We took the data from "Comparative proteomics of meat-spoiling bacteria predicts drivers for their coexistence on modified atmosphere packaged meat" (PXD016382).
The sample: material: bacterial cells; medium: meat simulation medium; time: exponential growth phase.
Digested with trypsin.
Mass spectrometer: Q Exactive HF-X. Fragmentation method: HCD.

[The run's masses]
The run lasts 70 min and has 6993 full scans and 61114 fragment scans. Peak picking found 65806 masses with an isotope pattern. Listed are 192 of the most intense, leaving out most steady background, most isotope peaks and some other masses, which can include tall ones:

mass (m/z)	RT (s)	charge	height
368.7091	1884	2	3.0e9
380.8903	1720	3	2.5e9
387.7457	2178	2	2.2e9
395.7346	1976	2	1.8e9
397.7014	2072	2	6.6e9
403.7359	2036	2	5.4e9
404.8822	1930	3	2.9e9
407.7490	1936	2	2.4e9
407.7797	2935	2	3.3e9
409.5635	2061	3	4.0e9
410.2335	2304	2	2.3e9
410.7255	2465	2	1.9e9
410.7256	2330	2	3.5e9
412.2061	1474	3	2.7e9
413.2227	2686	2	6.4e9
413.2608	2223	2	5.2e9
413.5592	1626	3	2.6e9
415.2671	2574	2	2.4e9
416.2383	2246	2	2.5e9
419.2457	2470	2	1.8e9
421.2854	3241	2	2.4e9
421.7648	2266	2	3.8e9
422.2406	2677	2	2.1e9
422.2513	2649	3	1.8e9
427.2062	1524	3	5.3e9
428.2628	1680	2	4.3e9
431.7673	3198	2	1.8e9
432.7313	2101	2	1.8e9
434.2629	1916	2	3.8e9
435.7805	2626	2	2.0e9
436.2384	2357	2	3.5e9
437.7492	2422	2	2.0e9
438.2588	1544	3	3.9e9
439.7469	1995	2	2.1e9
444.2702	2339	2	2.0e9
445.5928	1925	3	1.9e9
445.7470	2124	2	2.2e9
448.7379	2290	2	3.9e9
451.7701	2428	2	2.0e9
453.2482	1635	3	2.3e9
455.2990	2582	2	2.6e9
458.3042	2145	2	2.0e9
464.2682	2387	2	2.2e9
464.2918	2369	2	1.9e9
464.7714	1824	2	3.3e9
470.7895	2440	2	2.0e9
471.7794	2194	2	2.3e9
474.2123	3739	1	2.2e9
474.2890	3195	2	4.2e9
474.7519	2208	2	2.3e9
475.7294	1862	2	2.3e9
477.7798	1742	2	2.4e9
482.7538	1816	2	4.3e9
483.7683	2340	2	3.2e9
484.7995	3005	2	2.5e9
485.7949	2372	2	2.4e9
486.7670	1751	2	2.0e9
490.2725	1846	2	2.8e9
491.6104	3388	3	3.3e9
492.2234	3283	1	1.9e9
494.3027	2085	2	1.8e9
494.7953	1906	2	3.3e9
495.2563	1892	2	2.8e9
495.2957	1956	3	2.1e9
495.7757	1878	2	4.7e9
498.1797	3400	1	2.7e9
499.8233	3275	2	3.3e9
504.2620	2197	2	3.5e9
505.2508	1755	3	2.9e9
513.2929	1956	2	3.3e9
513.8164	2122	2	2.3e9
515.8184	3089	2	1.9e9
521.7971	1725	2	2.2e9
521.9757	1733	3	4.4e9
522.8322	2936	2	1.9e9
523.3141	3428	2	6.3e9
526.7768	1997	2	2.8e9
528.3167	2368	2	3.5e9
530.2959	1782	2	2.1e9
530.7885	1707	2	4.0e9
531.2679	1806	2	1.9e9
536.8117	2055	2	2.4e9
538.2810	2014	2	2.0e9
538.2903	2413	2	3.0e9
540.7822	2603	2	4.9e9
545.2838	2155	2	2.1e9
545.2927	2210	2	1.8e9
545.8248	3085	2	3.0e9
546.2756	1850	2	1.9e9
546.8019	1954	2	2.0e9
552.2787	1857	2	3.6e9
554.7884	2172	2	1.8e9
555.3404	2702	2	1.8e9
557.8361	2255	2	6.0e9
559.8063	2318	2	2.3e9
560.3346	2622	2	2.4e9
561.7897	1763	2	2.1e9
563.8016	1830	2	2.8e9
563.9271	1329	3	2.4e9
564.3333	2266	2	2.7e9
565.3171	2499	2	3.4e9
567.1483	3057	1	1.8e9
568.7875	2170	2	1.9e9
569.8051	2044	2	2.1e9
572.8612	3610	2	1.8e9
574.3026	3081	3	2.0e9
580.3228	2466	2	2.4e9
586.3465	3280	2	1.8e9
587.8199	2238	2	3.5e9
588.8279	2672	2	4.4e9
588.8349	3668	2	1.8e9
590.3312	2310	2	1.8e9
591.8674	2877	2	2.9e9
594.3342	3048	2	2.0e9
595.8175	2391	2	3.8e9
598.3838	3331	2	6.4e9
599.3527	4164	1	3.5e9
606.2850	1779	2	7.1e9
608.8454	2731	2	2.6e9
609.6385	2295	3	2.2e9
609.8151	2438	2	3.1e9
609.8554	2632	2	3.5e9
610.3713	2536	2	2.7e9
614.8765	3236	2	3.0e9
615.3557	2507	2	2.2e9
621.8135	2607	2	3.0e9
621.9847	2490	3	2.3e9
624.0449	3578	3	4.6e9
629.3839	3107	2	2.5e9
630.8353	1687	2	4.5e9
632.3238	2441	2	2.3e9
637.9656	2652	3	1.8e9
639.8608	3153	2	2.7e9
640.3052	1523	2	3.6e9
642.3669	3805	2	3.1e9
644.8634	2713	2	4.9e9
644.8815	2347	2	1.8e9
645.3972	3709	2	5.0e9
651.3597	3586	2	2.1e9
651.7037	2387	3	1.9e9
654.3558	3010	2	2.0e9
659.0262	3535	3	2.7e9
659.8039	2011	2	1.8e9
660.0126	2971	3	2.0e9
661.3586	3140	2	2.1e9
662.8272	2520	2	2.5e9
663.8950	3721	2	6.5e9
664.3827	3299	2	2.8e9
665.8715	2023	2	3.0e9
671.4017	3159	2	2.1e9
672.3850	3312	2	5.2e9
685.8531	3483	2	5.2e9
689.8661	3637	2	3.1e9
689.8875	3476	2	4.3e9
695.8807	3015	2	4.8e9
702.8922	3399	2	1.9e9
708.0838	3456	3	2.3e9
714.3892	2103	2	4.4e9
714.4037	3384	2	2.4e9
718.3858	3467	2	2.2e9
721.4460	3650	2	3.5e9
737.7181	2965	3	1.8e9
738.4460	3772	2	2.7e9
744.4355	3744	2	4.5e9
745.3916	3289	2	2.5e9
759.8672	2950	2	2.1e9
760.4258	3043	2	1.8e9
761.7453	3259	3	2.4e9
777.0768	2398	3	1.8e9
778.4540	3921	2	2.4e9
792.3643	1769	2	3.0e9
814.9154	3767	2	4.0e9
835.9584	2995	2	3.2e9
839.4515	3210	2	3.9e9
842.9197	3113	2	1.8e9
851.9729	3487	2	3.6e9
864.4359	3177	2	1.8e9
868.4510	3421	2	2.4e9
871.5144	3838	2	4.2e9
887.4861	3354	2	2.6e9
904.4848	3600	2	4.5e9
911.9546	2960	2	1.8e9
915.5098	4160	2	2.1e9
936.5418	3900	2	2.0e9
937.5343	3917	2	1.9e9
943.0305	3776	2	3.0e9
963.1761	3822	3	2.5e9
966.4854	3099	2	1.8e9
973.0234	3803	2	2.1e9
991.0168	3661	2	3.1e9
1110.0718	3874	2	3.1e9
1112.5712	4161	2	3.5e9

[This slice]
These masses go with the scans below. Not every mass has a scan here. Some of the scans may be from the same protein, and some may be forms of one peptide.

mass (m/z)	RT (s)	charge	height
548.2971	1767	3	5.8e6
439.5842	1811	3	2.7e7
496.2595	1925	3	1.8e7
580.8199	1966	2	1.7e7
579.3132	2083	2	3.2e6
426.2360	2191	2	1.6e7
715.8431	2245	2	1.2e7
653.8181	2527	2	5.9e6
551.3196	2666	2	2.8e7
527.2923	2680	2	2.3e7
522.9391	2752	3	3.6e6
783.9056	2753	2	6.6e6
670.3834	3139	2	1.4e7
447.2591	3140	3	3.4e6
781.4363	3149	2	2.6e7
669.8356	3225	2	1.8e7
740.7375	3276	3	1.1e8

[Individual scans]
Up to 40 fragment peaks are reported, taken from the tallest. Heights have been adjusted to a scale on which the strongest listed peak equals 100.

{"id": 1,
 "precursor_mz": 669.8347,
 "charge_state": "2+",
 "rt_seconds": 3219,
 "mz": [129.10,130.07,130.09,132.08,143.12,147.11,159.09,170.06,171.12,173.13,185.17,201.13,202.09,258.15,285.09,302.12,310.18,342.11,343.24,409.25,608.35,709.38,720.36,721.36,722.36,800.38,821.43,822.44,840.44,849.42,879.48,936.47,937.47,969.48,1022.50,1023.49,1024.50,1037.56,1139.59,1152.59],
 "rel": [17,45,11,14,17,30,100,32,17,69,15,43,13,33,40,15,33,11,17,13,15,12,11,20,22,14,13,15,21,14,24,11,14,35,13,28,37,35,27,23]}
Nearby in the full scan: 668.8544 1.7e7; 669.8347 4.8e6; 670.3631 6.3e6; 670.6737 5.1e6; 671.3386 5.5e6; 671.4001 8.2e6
First choice: WDGTGLNWVYK
Est. probability: 99%
From: Peptide ABC transporter substrate-binding protein (CKN69_08225, A0A2R7ZZ86)
Fragment annotation: 129.10 (y1-H2O+) | 130.09 (y1-NH3+) | 147.11 (y1+) | 159.09 (Imm-W) | 302.12 (b2+) | 310.18 (y2+) | 409.25 (y3+) | 879.48 (y7+) | 1037.56 (y9+) | 1152.59 (y10+)

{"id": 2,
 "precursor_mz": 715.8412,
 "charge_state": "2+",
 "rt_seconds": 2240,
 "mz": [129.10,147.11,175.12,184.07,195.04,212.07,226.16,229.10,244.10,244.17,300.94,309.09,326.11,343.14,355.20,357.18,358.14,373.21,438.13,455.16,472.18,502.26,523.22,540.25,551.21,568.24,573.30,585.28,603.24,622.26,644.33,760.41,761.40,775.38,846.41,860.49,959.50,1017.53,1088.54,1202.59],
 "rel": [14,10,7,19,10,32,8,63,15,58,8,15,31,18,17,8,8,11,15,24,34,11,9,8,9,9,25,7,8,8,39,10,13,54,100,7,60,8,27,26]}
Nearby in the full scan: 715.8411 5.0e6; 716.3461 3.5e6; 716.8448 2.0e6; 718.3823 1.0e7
First choice: NNNELAMAAEEPK
Est. probability: 99%
From: Peptide ABC transporter substrate-binding protein (CKN69_08225, A0A2R7ZZ86)
Fragment annotation: 129.10 (y1-H2O+) | 147.11 (y1+) | 212.07 (b2-NH3+) | 226.16 (y2-H2O+) | 229.10 (b2+) | 244.10 (internal-NE) | 244.17 (y2+) | 326.11 (b3-NH3+) | 343.14 (b3+) | 355.20 (y3-H2O+) | 357.18 (internal-NEL) | 358.14 (internal-NNE) | 373.21 (y3+) | 455.16 (b4-NH3+) | 472.18 (b4+) | 502.26 (y4+) | 568.24 (b5-NH3+) | 573.30 (y5+) | 644.33 (y6+) | 775.38 (y7+) | 846.41 (y8+) | 959.50 (y9+) | 1088.54 (y10+) | 1202.59 (y11+)

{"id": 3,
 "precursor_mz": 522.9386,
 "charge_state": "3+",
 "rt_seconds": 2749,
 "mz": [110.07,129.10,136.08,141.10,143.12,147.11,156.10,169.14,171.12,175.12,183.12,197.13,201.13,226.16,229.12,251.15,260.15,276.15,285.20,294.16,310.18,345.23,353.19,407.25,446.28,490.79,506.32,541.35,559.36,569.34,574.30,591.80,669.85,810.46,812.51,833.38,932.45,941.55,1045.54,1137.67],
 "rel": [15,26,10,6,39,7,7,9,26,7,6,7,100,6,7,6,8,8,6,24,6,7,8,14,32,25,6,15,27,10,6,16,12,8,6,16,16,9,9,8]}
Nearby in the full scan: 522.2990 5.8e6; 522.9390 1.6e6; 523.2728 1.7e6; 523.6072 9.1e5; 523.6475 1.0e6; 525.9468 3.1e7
First choice: DIGVHLVGSDYTYK
Est. probability: 99%
From: Peptide ABC transporter substrate-binding protein (CKN69_08225, A0A2R7ZZ86)
Fragment annotation: 110.07 (Imm-H) | 129.10 (y1-H2O+) | 136.08 (Imm-Y) | 147.11 (y1+) | 201.13 (a2+) | 229.12 (b2+) | 294.16 (internal-GVH) | 310.18 (y2+) | 407.25 (internal-IGVH) | 574.30 (y4+) | 591.80 (y10++) | 669.85 (y12++) | 833.38 (y7+) | 932.45 (y8+) | 1045.54 (y9+)

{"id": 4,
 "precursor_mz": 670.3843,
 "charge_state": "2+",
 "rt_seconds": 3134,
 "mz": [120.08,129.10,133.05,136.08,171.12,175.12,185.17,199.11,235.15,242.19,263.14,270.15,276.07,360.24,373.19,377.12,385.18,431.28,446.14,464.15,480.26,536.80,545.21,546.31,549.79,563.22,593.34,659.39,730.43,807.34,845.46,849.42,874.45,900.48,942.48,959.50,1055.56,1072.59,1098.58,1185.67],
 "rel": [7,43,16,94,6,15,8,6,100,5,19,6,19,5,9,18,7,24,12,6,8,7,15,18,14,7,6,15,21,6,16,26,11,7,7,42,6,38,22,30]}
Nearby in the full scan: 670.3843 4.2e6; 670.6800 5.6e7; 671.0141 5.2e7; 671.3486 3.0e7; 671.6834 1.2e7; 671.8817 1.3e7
First choice: KLPTSSVFWFK
Est. probability: 90%
From: Peptide ABC transporter substrate-binding protein (CKN69_08225, A0A2R7ZZ86)
Fragment annotation: 120.08 (Imm-F) | 129.10 (y1-H2O+) | 242.19 (b2+) | 549.79 (y9++) | 900.48 (y7+) | 1098.58 (y9+)
Probably mixed in: YVC[Carbamidomethyl]DTSVILNDALDAGKR (3+, m/z 670.68): 175.12 (y1+) | 263.14 (b2+) | 360.24 (y3+) | 431.28 (y4+) | 546.31 (y5+) | 659.39 (y6+) | 730.43 (y7+) | 845.46 (y8+) | 959.50 (y9+) | 1072.59 (y10+) | 1185.67 (y11+)

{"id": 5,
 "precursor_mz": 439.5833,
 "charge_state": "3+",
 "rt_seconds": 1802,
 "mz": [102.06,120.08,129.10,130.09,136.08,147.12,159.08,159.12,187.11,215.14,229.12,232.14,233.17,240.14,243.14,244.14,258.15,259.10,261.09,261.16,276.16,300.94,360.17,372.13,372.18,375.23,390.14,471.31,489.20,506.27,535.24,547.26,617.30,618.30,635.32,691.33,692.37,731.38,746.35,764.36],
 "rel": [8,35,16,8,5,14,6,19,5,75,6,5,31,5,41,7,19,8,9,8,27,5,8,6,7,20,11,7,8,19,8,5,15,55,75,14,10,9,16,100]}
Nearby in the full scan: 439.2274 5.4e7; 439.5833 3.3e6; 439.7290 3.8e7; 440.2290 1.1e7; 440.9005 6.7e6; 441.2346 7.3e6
First choice: IQTTSLSDPAKR
Est. probability: 60%
From: Peptide ABC transporter substrate-binding protein (CKN69_08225, A0A2R7ZZ86), if the peptide is right
Fragment annotation: 471.31 (y4+) | 731.38 (b7+)

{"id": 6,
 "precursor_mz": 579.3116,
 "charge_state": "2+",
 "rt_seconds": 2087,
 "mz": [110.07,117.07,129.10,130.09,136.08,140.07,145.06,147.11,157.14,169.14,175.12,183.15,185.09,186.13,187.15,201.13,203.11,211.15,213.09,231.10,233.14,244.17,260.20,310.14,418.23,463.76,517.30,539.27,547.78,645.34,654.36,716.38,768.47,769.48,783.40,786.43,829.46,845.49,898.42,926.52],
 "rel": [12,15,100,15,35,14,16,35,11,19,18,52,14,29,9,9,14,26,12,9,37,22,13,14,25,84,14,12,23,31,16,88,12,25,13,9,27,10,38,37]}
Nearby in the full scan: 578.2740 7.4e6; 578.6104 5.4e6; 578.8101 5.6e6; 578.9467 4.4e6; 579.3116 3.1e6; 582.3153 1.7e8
First choice: ETPLANENIR selected as M+1
Est. probability: 99%
From: Peptide ABC transporter substrate-binding protein (CKN69_08225, A0A2R7ZZ86)
Fragment annotation: 175.12 (y1+) | 203.11 (a2+) | 213.09 (b2-H2O+) | 231.10 (b2+) | 310.14 (b3-H2O+) | 463.76 (y8++) | 645.34 (y5+) | 716.38 (y6+) | 829.46 (y7+) | 926.52 (y8+)

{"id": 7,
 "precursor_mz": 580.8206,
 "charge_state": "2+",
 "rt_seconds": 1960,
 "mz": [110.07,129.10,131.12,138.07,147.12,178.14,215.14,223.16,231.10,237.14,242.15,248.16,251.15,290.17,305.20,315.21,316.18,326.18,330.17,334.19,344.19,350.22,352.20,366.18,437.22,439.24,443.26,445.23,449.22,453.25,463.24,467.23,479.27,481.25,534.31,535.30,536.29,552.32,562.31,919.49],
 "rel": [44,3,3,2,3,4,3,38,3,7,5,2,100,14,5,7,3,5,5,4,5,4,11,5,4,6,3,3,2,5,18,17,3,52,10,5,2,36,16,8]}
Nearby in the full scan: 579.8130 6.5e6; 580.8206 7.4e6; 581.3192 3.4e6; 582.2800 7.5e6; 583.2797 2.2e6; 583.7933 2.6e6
First choice: IQTTSLSDPAK
Est. probability: 90%
From: Peptide ABC transporter substrate-binding protein (CKN69_08225, A0A2R7ZZ86)
Fragment annotation: 147.12 (y1+) | 242.15 (b2+) | 315.21 (y3+) | 326.18 (b3-NH3+) | 919.49 (y9+)

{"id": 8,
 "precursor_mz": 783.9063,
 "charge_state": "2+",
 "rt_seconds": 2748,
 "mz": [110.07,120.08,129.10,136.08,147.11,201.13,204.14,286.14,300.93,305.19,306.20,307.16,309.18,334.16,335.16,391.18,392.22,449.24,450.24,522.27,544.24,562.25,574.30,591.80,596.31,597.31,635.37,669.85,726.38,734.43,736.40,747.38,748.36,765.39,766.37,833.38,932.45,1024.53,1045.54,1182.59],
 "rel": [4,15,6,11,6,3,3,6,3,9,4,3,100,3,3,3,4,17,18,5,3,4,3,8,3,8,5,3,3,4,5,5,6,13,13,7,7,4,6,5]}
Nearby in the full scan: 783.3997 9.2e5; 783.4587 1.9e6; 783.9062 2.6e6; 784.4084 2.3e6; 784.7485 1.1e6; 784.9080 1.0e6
The same neutral mass as scan 3, in a different charge state and at about the same time. Shared peaks include that scan's y1+, y4+, y7+, y8+, y9+, y10++ and y12++.
First choice: DIGVHLVGSDYTYK
Est. probability: 99%
From: Peptide ABC transporter substrate-binding protein (CKN69_08225, A0A2R7ZZ86)
Fragment annotation: 110.07 (Imm-H) | 129.10 (y1-H2O+) | 136.08 (Imm-Y) | 147.11 (y1+) | 201.13 (a2+) | 286.14 (b3+) | 522.27 (b5+) | 574.30 (y4+) | 591.80 (y10++) | 635.37 (b6+) | 669.85 (y12++) | 726.38 (y13++) | 734.43 (b7+) | 833.38 (y7+) | 932.45 (y8+) | 1045.54 (y9+) | 1182.59 (y10+)

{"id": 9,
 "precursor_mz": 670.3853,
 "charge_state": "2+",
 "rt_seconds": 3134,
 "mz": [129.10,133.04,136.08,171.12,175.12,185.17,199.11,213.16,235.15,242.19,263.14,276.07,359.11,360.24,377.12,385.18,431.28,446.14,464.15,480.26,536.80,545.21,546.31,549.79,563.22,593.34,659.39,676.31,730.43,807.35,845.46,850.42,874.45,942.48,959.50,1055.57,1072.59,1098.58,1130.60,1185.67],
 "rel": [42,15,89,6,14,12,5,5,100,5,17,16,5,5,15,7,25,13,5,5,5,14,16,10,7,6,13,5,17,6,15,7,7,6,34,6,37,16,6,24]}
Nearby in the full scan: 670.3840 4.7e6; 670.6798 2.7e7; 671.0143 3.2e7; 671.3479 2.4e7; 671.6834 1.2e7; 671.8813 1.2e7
Same precursor as scan 4 and at about the same time. Shared peaks include scan 4's b2+, y9+ and y9++.
First choice: KLPTSSVFWFK
Est. probability: 60%
From: Peptide ABC transporter substrate-binding protein (CKN69_08225, A0A2R7ZZ86), if the peptide is right
Fragment annotation: 242.19 (b2+) | 480.26 (y3+) | 549.79 (y9++) | 1098.58 (y9+)

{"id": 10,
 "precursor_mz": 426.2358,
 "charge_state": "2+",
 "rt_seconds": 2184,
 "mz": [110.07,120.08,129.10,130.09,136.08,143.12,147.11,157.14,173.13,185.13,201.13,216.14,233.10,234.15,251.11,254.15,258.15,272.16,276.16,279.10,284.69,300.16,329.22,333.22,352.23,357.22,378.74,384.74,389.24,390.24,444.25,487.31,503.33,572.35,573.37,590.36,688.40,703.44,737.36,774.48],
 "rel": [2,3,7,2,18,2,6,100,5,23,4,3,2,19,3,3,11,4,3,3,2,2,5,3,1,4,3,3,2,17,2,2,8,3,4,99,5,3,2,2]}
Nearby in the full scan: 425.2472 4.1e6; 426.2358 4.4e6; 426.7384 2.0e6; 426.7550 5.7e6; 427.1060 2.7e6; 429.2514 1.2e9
First choice: YDALLEK
Est. probability: 90%
From: Peptide ABC transporter substrate-binding protein (CKN69_08225, A0A2R7ZZ86)
Fragment annotation: 129.10 (y1-H2O+) | 130.09 (y1-NH3+) | 136.08 (Imm-Y) | 147.11 (y1+) | 251.11 (a2+) | 258.15 (y2-H2O+) | 276.16 (y2+) | 279.10 (b2+) | 389.24 (y3+) | 573.37 (y5+) | 688.40 (y6+)

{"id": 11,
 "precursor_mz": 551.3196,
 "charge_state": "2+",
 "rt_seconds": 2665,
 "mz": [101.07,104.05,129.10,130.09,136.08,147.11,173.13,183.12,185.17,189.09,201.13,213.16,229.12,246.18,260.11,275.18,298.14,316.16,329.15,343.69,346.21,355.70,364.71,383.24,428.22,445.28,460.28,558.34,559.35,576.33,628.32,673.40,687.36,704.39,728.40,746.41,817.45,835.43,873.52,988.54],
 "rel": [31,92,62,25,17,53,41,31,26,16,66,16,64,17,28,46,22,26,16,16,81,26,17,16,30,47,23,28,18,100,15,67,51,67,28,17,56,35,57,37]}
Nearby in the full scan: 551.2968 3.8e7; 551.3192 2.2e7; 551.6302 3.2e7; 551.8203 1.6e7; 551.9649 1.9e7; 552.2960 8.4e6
First choice: LDSINVDVVK
Est. probability: 99%
From: Peptide ABC transporter substrate-binding protein (CKN69_08225, A0A2R7ZZ86)
Fragment annotation: 129.10 (y1-H2O+) | 130.09 (y1-NH3+) | 147.11 (y1+) | 201.13 (a2+) | 229.12 (b2+) | 246.18 (y2+) | 298.14 (b3-H2O+) | 316.16 (b3+) | 329.15 (internal-NVD) | 428.22 (internal-NVDV) | 460.28 (y4+) | 559.35 (y5+) | 673.40 (y6+) | 873.52 (y8+) | 988.54 (y9+)

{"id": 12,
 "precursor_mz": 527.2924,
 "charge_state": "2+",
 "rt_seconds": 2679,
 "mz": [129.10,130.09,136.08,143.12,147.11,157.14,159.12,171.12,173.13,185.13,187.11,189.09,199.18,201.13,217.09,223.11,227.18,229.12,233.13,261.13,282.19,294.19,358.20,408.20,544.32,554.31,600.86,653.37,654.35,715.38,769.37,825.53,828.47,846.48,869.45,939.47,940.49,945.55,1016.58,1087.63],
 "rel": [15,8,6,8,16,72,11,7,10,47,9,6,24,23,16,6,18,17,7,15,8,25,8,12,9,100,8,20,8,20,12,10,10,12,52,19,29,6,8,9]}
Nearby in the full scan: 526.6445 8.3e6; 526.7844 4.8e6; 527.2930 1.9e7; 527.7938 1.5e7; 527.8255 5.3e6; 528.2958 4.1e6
First choice: LASEVPYFK
Est. probability: 99%
From: Peptide ABC transporter substrate-binding protein (CKN69_08225, A0A2R7ZZ86)
Fragment annotation: 129.10 (y1-H2O+) | 130.09 (y1-NH3+) | 136.08 (Imm-Y) | 147.11 (y1+) | 157.14 (a2+) | 185.13 (b2+) | 189.09 (internal-SE-CO) | 201.13 (internal-EV-CO) | 217.09 (internal-SE) | 229.12 (internal-EV) | 233.13 (internal-PY-CO) | 261.13 (internal-PY) | 294.19 (y2+) | 408.20 (internal-PYF) | 554.31 (y4+) | 653.37 (y5+) | 869.45 (y7+) | 940.49 (y8+)

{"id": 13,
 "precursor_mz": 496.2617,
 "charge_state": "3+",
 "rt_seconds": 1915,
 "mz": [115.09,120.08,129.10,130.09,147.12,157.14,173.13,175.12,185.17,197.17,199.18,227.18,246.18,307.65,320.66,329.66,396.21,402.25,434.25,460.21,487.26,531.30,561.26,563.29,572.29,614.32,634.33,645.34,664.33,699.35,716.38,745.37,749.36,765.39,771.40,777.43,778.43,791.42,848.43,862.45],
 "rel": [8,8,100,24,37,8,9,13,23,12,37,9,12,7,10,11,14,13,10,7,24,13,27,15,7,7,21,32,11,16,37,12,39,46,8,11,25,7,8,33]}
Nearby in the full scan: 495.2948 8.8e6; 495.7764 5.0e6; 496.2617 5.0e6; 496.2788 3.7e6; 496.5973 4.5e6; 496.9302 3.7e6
First choice: SDKETPLANENIR
Est. probability: 99%
From: Peptide ABC transporter substrate-binding protein (CKN69_08225, A0A2R7ZZ86)
Fragment annotation: 175.12 (y1+) | 320.66 (b6-H2O++) | 329.66 (b6++) | 402.25 (y3+) | 460.21 (b4+) | 531.30 (y4+) | 561.26 (b5+) | 645.34 (y5+) | 699.35 (y6-NH3+) | 716.38 (y6+) | 771.40 (b7+)
Probably mixed in: KLDAEGMVK (2+, m/z 495.77): 147.12 (y1+) | 246.18 (y2+) | 434.25 (y4+) | 614.32 (b6+) | 634.33 (y6+) | 745.37 (b7+) | 749.36 (y7+) | 862.45 (y8+)

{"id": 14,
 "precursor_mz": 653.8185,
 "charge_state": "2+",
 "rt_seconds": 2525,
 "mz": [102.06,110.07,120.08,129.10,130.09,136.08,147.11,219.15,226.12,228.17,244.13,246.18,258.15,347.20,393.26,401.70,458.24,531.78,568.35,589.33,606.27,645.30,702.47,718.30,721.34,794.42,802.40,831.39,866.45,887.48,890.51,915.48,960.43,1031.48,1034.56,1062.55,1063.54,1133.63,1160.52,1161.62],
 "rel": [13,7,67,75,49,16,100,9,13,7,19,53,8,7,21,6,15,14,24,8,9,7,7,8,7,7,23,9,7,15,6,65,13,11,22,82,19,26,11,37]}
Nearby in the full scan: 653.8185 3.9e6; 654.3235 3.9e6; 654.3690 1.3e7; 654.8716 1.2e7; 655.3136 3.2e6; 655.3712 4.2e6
First choice: RWDEMLEAEK
Est. probability: 99%
From: Peptide ABC transporter substrate-binding protein (CKN69_08225, A0A2R7ZZ86)
Fragment annotation: 102.06 (Imm-E) | 129.10 (y1-H2O+) | 130.09 (y1-NH3+) | 147.11 (y1+) | 258.15 (y2-H2O+) | 347.20 (y3+) | 589.33 (y5+) | 645.30 (prec-NH3++) | 718.30 (b5+) | 831.39 (b6+) | 960.43 (b7+) | 1031.48 (b8+) | 1160.52 (b9+)

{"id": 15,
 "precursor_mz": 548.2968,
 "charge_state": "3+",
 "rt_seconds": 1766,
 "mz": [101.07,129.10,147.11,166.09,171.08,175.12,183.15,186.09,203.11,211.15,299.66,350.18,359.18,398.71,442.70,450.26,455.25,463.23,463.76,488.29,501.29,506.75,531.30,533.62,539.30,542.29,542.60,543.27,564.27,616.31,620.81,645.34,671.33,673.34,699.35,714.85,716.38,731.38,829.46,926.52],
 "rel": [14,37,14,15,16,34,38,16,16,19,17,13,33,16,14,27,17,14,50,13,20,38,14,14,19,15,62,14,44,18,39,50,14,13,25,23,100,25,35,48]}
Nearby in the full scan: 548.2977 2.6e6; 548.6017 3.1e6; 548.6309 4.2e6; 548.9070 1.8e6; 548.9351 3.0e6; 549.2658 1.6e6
Relative to scan 13, this peptide measures about 156.11 Da heavier. Recurring here: that scan's y1+, y5+ and y6+. Shifted by that mass: scan 13's b4+ to 616.31 (b5+ here).
First choice: RSDKETPLANENIR
Est. probability: 90%
From: Peptide ABC transporter substrate-binding protein (CKN69_08225, A0A2R7ZZ86)
Fragment annotation: 175.12 (y1+) | 183.15 (internal-PL-CO) | 186.09 (internal-AN) | 211.15 (internal-PL) | 299.66 (b5-H2O++) | 350.18 (b6-H2O++) | 398.71 (b7-H2O++) | 455.25 (b8-H2O++) | 463.76 (y8++) | 542.29 (prec-H2O+++) | 616.31 (b5+) | 645.34 (y5+) | 699.35 (b6-H2O+) | 716.38 (y6+) | 829.46 (y7+) | 926.52 (y8+)

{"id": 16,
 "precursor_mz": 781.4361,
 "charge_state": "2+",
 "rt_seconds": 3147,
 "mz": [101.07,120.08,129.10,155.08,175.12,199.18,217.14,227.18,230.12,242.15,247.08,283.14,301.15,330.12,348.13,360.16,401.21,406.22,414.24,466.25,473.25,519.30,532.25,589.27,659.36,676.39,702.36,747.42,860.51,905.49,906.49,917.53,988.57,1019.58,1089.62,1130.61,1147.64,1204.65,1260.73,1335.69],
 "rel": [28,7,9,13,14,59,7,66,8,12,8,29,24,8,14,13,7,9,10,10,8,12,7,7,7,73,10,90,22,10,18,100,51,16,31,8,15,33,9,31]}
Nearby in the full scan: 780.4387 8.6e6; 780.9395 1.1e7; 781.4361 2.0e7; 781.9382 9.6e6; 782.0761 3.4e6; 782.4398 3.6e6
First choice: ILMDTAGIAPIYQR
Est. probability: 99%
From: Peptide ABC transporter substrate-binding protein (CKN69_08225, A0A2R7ZZ86)
Fragment annotation: 101.07 (Imm-Q) | 175.12 (y1+) | 199.18 (a2+) | 227.18 (b2+) | 230.12 (internal-TAG) | 242.15 (internal-AGI) | 247.08 (internal-MD) | 330.12 (internal-MDT-H2O) | 348.13 (internal-MDT) | 360.16 (internal-LMD) | 466.25 (y3+) | 473.25 (b4+) | 659.36 (y5-NH3+) | 676.39 (y5+) | 702.36 (b7+) | 747.42 (y6+) | 860.51 (y7+) | 917.53 (y8+) | 988.57 (y9+) | 1089.62 (y10+) | 1204.65 (y11+) | 1335.69 (y12+)
Probably mixed in: ATQIQLTDAVIQMK (2+, m/z 780.43): 301.15 (b3+) | 406.22 (y3+) | 414.24 (b4+) | 519.30 (y4+) | 905.49 (y8+)

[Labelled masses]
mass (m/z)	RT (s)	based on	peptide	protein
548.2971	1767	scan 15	RSDKETPLANENIR	Peptide ABC transporter substrate-binding protein (A0A2R7ZZ86)
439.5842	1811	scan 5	IQTTSLSDPAKR (uncertain)	Peptide ABC transporter substrate-binding protein (A0A2R7ZZ86), if the peptide is right
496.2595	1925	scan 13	SDKETPLANENIR	Peptide ABC transporter substrate-binding protein (A0A2R7ZZ86)
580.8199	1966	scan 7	IQTTSLSDPAK	Peptide ABC transporter substrate-binding protein (A0A2R7ZZ86)
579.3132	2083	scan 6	ETPLANENIR selected as M+1	Peptide ABC transporter substrate-binding protein (A0A2R7ZZ86)
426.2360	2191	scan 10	YDALLEK	Peptide ABC transporter substrate-binding protein (A0A2R7ZZ86)
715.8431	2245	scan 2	NNNELAMAAEEPK	Peptide ABC transporter substrate-binding protein (A0A2R7ZZ86)
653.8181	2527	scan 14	RWDEMLEAEK	Peptide ABC transporter substrate-binding protein (A0A2R7ZZ86)
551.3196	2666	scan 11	LDSINVDVVK	Peptide ABC transporter substrate-binding protein (A0A2R7ZZ86)
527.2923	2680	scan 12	LASEVPYFK	Peptide ABC transporter substrate-binding protein (A0A2R7ZZ86)
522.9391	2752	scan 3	DIGVHLVGSDYTYK	Peptide ABC transporter substrate-binding protein (A0A2R7ZZ86)
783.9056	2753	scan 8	DIGVHLVGSDYTYK	Peptide ABC transporter substrate-binding protein (A0A2R7ZZ86)
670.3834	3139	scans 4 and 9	KLPTSSVFWFK	Peptide ABC transporter substrate-binding protein (A0A2R7ZZ86)
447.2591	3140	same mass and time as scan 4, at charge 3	KLPTSSVFWFK	Peptide ABC transporter substrate-binding protein (A0A2R7ZZ86)
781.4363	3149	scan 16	ILMDTAGIAPIYQR	Peptide ABC transporter substrate-binding protein (A0A2R7ZZ86)
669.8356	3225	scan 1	WDGTGLNWVYK	Peptide ABC transporter substrate-binding protein (A0A2R7ZZ86)
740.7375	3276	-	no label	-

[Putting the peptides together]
- Scans 1, 2, 3, 4, 6, 7, 8, 10, 11, 12, 13, 14, 15 and 16: 13 peptides of Peptide ABC transporter substrate-binding protein (CKN69_08225, A0A2R7ZZ86). These scans cover residues 89-101, 184-192, 233-243, 256-265, 300-310, 315-328, 489-530 and 542-555 of its 562 residues. Scans 5 and 9 may belong here too.